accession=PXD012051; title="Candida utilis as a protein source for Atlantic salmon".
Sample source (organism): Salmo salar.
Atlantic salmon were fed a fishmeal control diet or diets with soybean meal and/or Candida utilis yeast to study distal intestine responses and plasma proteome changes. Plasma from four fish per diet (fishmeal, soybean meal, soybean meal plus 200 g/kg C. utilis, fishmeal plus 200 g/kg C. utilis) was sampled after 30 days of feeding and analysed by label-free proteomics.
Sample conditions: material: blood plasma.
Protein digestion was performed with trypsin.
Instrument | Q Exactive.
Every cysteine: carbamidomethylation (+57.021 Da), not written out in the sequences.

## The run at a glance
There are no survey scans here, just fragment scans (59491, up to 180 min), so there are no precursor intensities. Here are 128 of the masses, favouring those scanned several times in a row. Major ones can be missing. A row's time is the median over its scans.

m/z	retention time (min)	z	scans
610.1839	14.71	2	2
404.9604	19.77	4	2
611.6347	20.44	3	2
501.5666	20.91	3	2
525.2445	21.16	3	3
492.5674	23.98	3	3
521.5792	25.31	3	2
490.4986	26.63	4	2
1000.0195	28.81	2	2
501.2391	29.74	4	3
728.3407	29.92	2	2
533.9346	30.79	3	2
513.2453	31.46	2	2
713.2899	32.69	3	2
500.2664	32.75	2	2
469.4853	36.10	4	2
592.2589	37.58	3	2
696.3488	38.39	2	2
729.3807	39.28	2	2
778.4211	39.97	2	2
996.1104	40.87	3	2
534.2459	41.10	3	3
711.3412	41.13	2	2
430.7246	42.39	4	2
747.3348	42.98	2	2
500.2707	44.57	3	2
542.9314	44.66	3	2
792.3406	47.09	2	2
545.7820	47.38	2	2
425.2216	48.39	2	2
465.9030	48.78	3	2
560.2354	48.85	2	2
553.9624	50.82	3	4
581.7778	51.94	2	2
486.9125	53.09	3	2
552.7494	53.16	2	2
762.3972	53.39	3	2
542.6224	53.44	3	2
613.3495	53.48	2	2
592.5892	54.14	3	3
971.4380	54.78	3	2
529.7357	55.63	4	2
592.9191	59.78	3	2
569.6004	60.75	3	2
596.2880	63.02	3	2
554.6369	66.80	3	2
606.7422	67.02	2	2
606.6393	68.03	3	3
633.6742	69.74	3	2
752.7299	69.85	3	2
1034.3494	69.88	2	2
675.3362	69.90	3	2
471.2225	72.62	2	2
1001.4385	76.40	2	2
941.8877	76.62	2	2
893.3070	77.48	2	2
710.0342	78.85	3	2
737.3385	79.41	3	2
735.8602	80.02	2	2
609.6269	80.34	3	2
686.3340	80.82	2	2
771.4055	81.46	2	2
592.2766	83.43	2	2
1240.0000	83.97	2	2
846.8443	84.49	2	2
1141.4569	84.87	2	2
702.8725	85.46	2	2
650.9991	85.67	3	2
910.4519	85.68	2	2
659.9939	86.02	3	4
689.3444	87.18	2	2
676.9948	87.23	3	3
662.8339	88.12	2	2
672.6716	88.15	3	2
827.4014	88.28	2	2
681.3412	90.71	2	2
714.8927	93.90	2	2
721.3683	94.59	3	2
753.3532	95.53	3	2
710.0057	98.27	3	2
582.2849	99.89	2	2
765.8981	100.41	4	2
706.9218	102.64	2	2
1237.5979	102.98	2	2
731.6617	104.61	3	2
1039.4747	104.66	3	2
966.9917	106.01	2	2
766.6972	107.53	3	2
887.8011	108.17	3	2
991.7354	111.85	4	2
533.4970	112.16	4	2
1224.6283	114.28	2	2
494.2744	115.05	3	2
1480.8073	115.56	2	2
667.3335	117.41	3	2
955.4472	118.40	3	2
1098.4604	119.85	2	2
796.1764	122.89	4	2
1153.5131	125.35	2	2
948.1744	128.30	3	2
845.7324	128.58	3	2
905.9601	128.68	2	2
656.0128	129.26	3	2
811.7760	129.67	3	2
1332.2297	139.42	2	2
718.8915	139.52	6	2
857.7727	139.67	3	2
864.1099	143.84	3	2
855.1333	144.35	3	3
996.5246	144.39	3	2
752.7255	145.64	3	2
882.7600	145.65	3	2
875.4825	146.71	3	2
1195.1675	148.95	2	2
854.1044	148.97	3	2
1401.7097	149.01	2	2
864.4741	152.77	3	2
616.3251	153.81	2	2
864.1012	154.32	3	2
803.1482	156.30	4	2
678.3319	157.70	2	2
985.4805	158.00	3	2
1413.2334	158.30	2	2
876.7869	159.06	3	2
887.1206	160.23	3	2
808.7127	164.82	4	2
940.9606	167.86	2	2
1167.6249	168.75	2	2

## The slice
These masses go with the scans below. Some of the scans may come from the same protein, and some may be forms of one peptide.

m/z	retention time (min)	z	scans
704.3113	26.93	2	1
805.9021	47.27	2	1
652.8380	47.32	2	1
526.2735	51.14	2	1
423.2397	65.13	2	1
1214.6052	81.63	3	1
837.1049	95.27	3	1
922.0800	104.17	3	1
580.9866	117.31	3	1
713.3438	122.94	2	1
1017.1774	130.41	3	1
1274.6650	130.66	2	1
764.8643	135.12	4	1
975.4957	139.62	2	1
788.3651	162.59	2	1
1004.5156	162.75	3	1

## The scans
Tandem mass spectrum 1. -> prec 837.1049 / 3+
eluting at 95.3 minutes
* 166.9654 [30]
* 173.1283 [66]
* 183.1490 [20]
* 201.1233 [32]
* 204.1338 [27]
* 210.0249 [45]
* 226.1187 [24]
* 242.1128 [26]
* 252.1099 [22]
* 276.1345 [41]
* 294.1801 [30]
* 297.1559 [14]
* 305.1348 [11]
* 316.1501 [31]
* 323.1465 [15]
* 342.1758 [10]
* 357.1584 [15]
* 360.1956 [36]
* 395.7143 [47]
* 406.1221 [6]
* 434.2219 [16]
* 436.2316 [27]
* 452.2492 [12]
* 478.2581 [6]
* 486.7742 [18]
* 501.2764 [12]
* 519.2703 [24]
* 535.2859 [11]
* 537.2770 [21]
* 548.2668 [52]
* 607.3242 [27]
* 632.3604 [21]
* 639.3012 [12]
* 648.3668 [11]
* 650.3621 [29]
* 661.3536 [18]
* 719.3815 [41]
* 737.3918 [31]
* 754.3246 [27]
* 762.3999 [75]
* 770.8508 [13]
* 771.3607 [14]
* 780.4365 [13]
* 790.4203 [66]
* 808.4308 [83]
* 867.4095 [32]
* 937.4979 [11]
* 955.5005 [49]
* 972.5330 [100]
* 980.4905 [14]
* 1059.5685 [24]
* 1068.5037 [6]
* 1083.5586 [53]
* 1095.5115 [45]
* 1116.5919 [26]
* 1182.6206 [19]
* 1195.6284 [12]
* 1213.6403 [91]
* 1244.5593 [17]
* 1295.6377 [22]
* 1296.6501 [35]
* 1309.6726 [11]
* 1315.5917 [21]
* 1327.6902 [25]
Assignments: 204.13 y2; 434.22 y4; 548.27 y5; 661.35 y6; 762.40 y7; 972.53 y9; 486.77 y9++; 1059.57 y10; 1116.59 y11; 1213.64 y12; 607.32 y12++; 1327.69 y13; 252.11 b2; 323.15 b3; 436.23 b4; 537.28 b5; 650.36 b6; 737.39 b7; 808.43 b8; 955.50 b9; 478.26 b9++; 1083.56 b10; 1182.62 b11; 316.15 y3-NH3; 1195.63 y12-H2O; 1309.67 y13-H2O; 305.13 b3-H2O; 519.27 b5-H2O; 632.36 b6-H2O; 719.38 b7-H2O; 360.20 b7-H2O++; 790.42 b8-H2O; 395.71 b8-H2O++; 937.50 b9-H2O; 780.44 a8; 173.13 LS-CO internal; 201.12 LS internal; 242.11 PGS internal; 276.13 FQ internal; 342.18 QVN internal; 452.25 PGSPI internal
Peptide: HNALTLSAFQVNPGSPITINTEGK - high, 99%
Source protein: Complement C4-B (LOC106581002, A0A1S3NRS7)

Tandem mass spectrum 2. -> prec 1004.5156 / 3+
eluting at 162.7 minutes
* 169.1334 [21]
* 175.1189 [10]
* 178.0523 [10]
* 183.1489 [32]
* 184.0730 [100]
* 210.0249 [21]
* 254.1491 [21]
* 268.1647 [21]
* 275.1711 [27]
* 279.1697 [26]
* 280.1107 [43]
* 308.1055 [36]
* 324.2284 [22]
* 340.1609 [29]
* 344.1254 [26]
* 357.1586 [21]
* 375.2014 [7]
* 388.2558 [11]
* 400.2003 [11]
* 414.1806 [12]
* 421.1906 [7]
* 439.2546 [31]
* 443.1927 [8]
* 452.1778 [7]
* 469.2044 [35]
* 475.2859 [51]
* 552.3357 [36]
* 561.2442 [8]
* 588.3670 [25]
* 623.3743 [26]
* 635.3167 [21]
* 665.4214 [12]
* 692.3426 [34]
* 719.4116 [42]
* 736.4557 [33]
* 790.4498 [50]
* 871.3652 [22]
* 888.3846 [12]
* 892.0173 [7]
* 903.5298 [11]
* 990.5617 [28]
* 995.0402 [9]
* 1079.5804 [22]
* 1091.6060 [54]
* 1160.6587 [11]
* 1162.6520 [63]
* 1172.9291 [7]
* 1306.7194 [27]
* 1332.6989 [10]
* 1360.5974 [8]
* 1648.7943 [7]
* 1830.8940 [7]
Assignments: 279.17 y2; 635.32 y5; 692.34 y6; 324.23 b3; 552.34 b5; 665.42 b6; 736.46 b7; 1079.58 b10; 1306.72 b13; 421.19 y3-H2O; 183.15 a2; 254.15 VGP internal; 340.16 PNQ internal; 344.13 PMD internal; 357.16 PVC internal; 414.18 GPVC internal; 439.25 PIID internal; 443.19 PMDV internal; 469.20 PNQE internal; 623.37 PIIDIA internal
Peptide: LPIIDIAPMDVGAPNQEFGIEVGPVCFL - fairly high, 90%
Source protein: Collagen alpha-1(I) chain (LOC106600852, A0A1S3R8F9)

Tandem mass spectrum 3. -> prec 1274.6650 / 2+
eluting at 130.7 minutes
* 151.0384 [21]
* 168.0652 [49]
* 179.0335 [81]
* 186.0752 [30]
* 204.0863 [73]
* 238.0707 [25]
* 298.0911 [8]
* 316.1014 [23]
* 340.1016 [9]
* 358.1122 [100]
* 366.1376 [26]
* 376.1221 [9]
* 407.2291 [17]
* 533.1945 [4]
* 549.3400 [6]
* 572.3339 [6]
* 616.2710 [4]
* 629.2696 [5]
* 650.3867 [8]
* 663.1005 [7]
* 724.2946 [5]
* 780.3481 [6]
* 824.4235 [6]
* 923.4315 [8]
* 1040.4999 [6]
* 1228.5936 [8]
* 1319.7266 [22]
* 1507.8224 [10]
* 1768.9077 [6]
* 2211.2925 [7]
Assignments: 549.34 y5; 650.39 y6; 1319.73 y12; 1507.82 y14; 780.35 b8; 1040.50 b10; 1228.59 b12
Peptide: KTDGSYGAFLSTPSSVWLTAFIAK with an M+1 precursor - low, 60%; or another sequence or form - low, 40%
Source protein: Complement C4-B (LOC106581002, A0A1S3NRS7), if the peptide is right

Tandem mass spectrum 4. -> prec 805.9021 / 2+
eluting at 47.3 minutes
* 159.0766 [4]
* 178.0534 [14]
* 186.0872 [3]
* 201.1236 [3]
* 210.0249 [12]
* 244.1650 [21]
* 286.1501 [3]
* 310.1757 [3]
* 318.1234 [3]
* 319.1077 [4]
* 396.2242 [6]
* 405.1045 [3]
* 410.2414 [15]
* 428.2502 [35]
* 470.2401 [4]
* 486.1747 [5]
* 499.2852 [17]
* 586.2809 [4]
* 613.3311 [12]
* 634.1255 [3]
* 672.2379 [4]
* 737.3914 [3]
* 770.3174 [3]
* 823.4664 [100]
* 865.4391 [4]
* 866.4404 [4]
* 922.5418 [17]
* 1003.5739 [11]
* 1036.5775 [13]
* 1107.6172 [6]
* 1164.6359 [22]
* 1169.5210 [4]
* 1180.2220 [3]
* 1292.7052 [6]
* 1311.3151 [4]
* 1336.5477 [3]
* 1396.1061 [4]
Assignments: 244.17 y2; 428.25 y4; 499.29 y5; 613.33 y6; 823.47 y8; 922.54 y9; 1036.58 y10; 1107.62 y11; 1164.64 y12; 1292.71 y14; 159.08 b2; 319.11 b3; 410.24 y4-H2O; 486.17 b6-H2O; 672.24 b8-NH3; 770.32 b9-H2O; 186.09 AN internal; 396.22 PINA internal
Peptide: TGCGAGANVPINAPSPK - high, 99%
Source protein: Cathepsin D (CATD, B5X234)

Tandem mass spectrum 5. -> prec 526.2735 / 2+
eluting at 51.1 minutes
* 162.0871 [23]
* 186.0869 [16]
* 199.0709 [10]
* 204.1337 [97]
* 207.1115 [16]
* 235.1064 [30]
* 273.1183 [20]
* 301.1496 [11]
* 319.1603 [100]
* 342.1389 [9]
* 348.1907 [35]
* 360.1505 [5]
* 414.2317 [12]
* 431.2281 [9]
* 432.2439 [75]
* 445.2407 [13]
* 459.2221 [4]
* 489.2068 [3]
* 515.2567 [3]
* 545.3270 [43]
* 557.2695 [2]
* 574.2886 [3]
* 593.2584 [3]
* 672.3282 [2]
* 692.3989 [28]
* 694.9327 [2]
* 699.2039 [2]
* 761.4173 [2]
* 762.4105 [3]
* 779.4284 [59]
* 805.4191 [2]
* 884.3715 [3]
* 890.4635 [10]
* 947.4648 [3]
Assignments: -
Peptide: unknown

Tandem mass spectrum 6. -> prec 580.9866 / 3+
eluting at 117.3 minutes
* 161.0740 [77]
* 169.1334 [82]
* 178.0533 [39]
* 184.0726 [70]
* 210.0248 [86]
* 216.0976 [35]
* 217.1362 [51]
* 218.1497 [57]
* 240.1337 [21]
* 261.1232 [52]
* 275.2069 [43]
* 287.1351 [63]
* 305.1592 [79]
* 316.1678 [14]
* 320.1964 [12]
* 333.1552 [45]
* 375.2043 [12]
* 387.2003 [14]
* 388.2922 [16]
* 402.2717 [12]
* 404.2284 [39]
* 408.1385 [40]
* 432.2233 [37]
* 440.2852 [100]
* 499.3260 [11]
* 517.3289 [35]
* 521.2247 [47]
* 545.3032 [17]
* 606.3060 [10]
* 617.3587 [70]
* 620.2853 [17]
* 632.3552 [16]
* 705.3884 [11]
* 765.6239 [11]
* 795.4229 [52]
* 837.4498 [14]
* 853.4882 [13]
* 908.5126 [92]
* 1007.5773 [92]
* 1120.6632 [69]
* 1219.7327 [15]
Assignments: -
Peptide: not identified

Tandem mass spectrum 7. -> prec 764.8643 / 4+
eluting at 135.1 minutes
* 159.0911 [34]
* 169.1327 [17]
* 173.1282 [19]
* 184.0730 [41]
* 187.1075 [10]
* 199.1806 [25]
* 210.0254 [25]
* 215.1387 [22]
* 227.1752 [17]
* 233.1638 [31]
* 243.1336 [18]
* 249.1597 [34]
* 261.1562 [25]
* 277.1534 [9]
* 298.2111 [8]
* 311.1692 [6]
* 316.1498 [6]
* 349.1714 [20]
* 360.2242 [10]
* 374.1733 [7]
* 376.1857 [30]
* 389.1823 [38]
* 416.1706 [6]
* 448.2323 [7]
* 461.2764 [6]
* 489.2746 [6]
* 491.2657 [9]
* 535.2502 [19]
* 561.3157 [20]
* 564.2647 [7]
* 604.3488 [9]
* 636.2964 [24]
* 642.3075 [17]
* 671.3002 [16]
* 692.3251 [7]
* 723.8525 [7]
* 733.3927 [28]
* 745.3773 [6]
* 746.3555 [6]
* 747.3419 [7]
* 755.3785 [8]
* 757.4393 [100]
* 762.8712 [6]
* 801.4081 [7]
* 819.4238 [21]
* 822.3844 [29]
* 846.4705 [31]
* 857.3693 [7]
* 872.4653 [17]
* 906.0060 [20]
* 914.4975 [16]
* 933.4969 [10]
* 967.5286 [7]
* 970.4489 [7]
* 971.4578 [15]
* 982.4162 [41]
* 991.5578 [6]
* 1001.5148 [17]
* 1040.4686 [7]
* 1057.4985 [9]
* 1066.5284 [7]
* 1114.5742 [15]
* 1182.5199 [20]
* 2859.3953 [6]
Assignments: 349.17 y3; 535.25 y4; 636.30 y5; 822.38 y6; 982.42 y7; 1182.52 y9; 970.45 y15++; 1001.51 b10; 311.17 b4-H2O; 159.09 imm(W)
Peptide: GASLDFISLPDSKNEWISICWTWDSK with an M+1 precursor - low, 50%; or GASLDFISLPDSKN[+0.9840]EWISICWTWDSK - low, 40%
Either deamidation, or the instrument picked a heavier isotope.
Source protein: Pentraxin family member (LOC100136583, P79905)

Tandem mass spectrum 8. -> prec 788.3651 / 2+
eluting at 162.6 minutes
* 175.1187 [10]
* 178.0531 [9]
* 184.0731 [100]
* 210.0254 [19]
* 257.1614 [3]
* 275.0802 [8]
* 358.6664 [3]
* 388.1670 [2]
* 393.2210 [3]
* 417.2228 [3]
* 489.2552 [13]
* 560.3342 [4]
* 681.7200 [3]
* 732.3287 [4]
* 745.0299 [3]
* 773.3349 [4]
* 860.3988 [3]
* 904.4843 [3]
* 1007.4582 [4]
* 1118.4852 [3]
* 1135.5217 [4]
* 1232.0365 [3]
Assignments: -
Peptide: unknown

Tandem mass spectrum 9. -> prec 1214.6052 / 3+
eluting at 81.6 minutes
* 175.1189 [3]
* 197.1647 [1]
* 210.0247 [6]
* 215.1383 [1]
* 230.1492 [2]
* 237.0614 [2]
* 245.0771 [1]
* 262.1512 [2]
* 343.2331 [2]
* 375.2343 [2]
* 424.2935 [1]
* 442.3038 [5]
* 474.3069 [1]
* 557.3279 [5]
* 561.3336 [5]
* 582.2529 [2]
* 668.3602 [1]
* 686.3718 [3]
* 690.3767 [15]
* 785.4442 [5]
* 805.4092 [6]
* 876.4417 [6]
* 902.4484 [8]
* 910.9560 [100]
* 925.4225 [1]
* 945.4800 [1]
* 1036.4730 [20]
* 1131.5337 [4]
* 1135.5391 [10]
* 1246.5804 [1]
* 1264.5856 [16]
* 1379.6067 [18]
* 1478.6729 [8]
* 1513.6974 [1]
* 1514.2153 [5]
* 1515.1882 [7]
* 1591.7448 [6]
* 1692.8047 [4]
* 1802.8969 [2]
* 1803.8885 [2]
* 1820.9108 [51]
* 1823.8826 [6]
Assignments: -
Peptide: no peptide assigned

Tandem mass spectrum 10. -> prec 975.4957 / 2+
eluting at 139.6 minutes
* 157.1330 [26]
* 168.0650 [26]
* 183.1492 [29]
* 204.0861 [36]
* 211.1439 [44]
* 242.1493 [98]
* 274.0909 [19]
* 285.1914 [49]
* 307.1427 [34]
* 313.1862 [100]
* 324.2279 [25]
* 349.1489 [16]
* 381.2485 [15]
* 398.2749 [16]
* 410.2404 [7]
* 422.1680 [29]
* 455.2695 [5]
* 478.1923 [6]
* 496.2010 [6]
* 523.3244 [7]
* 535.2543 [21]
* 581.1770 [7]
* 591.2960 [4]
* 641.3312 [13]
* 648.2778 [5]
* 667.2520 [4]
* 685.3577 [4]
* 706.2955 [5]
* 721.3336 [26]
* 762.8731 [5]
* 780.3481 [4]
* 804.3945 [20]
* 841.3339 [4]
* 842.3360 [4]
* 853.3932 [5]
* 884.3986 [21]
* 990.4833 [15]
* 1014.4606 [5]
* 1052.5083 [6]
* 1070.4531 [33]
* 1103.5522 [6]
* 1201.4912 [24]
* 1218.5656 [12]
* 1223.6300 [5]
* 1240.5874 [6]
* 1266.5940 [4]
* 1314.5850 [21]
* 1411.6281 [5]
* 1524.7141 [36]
Assignments: 307.14 y2; 422.17 y3; 535.25 y4; 721.33 y5; 884.40 y6; 1070.45 y8; 1201.49 y9; 1314.59 y10; 1524.71 y12; 762.87 y12++; 242.15 b3; 313.19 b4; 523.32 b6; 157.13 a2; 285.19 a4; 183.15 LP-CO internal; 211.14 LP internal; 324.23 LPL internal; 455.27 PLLM internal; 641.33 PLLMGE internal
Peptide: AIGALPLLMGEYWIDCK - high, 99%
Source protein: Cathepsin D (CATD, B5X234)

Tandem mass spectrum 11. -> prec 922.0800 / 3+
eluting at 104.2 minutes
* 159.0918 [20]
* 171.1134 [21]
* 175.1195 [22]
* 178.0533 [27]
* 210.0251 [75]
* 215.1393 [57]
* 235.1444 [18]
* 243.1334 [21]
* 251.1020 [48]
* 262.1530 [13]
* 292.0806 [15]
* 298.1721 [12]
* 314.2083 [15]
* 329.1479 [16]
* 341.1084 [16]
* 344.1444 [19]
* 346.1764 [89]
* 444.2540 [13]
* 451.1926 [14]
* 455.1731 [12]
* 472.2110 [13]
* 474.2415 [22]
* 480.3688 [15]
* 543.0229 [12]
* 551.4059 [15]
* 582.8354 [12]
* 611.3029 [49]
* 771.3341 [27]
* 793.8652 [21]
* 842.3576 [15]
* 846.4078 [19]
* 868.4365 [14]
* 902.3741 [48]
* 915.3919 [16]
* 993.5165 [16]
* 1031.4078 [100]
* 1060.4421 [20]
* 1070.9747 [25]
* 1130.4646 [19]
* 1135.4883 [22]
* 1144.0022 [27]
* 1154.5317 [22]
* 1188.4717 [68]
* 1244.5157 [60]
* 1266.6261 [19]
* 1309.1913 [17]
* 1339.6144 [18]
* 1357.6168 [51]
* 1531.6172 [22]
Assignments: 175.12 y1; 346.18 y3; 474.24 y4; 611.30 y5; 771.33 y6; 902.37 y7; 1031.41 y8; 1130.46 y9; 1244.52 y10; 1357.62 y11; 915.39 y15++; 1144.00 y19++; 251.10 b2; 1339.61 y11-H2O; 842.36 y14-NH3++; 1070.97 y18-NH3++; 1135.49 y19-NH3++; 215.14 LE-CO internal; 243.13 LE internal; 292.08 MC internal; 314.21 SIL internal; 329.15 NDV internal; 344.14 DVE internal
Peptide: YSILENDVEDLDLNVEMCHQNGR with an M+1 precursor - medium, 75%; or YSILEN[+0.9840]DVEDLDLNVEMCHQNGR - very low, 25%
Either deamidation, or the instrument picked a heavier isotope.
Source protein: Complement C4-B (LOC106581002, A0A1S3NRS7)

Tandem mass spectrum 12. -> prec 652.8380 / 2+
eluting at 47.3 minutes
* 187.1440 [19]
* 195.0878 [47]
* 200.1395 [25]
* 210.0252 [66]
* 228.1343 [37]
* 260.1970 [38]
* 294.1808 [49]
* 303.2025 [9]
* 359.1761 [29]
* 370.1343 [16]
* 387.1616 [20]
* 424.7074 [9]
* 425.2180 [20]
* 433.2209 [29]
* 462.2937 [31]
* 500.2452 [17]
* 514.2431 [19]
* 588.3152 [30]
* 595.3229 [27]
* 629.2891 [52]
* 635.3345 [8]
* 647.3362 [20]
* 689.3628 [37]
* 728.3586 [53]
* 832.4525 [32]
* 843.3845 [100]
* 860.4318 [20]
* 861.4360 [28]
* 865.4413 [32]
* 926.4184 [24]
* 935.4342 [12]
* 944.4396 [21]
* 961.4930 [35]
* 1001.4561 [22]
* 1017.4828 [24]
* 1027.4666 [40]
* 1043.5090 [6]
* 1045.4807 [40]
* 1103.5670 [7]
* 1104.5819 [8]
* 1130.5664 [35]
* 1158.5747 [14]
Assignments: 260.20 y2; 462.29 y4; 595.32 y10++; 387.16 b3; 500.25 b4; 629.29 b5; 728.36 b6; 843.38 b7; 944.44 b8; 1045.48 b9; 1158.57 b10; 370.13 b3-NH3; 926.42 b8-H2O; 1027.47 b9-H2O; 514.24 b9-H2O++; 1017.48 a9; 1130.57 a10
Peptide: DRDLEVDTTLK - high, 99%
Source protein: Collagen alpha-1(I) chain (LOC106600852, A0A1S3R8F9)

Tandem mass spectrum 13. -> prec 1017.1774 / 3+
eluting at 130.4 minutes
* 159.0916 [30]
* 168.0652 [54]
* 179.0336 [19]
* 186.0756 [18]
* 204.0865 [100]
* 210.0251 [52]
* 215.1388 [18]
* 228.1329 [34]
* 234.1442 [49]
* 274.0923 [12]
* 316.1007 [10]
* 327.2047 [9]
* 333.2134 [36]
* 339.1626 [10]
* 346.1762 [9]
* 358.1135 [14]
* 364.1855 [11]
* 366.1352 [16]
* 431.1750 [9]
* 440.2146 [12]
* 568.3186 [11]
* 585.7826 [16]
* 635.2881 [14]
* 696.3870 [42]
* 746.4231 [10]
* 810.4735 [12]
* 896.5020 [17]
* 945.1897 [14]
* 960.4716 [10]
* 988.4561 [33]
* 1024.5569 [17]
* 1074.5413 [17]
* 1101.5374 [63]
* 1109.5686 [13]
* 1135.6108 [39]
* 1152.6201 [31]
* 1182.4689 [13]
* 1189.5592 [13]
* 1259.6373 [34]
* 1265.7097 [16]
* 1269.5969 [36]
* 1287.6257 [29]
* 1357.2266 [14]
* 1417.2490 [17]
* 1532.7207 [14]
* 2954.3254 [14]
Assignments: 234.14 y2; 333.21 y3; 696.39 y6; 896.50 y8; 1024.56 y9; 1152.62 y10; 1265.71 y11; 988.46 b8; 1101.54 b9; 1287.63 b11; 1135.61 y10-NH3; 440.21 b4-H2O; 585.78 b10-H2O++; 215.14 a2; 1259.64 a11; 346.18 SYI-H2O internal; 364.19 SYI internal; 431.18 SVED internal
Peptide: ELSQCRDVISVEDSYIQQSISYLVSK with an M+3 precursor - fairly high, 90%
Source protein: Complement C4-B (LOC106581002, A0A1S3NRS7)

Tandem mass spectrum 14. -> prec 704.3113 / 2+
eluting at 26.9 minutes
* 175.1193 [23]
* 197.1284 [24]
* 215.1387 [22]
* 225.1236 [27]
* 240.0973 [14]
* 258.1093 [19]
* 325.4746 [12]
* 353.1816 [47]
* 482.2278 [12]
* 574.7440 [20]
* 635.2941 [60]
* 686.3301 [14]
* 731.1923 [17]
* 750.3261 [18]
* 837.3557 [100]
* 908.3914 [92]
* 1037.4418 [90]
Assignments: 175.12 y1; 635.29 y5; 750.33 y6; 837.36 y7; 908.39 y8; 1037.44 y9; 574.74 y10-NH3++; 225.12 b2-H2O; 353.18 b3-H2O; 482.23 b4-H2O; 215.14 a2; 240.10 QE-H2O internal; 258.11 QE internal
Peptide: ELQEASDCNSVR - high, 99%
Source protein: Tumor necrosis factor receptor superfamily member 11B (TR11B, B5XE89)

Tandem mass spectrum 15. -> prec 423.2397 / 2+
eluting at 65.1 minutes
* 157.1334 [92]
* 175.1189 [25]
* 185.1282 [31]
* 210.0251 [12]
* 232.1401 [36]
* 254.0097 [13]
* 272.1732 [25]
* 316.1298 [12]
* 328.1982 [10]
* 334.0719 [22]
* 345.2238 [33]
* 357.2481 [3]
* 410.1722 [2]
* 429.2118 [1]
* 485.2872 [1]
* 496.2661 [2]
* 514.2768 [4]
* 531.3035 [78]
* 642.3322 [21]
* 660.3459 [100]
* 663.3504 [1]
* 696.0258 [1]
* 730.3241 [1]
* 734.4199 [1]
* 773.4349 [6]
Assignments: 175.12 y1; 345.22 y3; 660.35 y6; 185.13 b2; 328.20 y3-NH3; 642.33 y6-H2O; 157.13 a2; 429.21 LSNN internal
Peptide: ALSNNAVR with an M+1 precursor - fairly high, 95%
Source protein: Ubiquilin-4 (LOC106585859, A0A1S3PK55)

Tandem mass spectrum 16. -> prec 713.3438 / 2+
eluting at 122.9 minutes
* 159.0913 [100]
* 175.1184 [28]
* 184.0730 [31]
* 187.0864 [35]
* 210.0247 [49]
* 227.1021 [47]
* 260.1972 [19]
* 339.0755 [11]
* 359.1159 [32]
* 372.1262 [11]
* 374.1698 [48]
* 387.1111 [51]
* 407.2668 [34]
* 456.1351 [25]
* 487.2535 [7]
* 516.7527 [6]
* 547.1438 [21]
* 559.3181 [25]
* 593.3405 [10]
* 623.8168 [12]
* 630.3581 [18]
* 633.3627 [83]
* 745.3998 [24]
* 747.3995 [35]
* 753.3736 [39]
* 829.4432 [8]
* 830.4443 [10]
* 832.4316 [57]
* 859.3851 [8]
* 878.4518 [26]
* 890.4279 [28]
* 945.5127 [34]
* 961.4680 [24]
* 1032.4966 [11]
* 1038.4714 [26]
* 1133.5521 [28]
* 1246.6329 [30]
Assignments: -
Peptide: no reliable match

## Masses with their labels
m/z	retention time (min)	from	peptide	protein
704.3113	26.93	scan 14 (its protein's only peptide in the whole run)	ELQEASDCNSVR	TR11B (rests on one peptide)
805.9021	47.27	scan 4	TGCGAGANVPINAPSPK	CATD
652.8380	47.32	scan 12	DRDLEVDTTLK	Collagen alpha-1(I) chain (A0A1S3R8F9)
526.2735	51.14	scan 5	no label	-
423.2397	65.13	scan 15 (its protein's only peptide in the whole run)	ALSNNAVR with an M+1 precursor	Ubiquilin-4 (A0A1S3PK55) (rests on one peptide)
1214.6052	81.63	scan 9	no label	-
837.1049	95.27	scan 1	HNALTLSAFQVNPGSPITINTEGK	Complement C4-B (A0A1S3NRS7)
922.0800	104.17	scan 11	YSILENDVEDLDLNVEMCHQNGR with an M+1 precursor (uncertain)	Complement C4-B (A0A1S3NRS7)
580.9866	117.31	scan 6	no label	-
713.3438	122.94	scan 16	no label	-
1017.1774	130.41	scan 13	ELSQCRDVISVEDSYIQQSISYLVSK with an M+3 precursor	Complement C4-B (A0A1S3NRS7)
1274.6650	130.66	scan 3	KTDGSYGAFLSTPSSVWLTAFIAK with an M+1 precursor (uncertain)	Complement C4-B (A0A1S3NRS7), if the peptide is right
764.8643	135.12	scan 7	GASLDFISLPDSKNEWISICWTWDSK with an M+1 precursor (uncertain)	Pentraxin family member (P79905)
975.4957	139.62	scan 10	AIGALPLLMGEYWIDCK	CATD
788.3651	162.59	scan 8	no label	-
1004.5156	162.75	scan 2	LPIIDIAPMDVGAPNQEFGIEVGPVCFL	Collagen alpha-1(I) chain (A0A1S3R8F9)

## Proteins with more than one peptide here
- Scans 1, 11 and 13: 3 peptides of Complement C4-B (LOC106581002, A0A1S3NRS7). These scans cover residues 1074-1099, 1293-1315 and 1324-1347 of its 1716 residues. Scan 3 may belong here too.
- Scans 2 and 12: 2 peptides of Collagen alpha-1(I) chain (LOC106600852, A0A1S3R8F9). These scans cover residues 1211-1221 and 1422-1449 of its 1449 residues.
- Scans 4 and 10: 2 peptides of Cathepsin D (CATD, B5X234). These scans cover residues 52-68 and 306-322 of its 402 residues.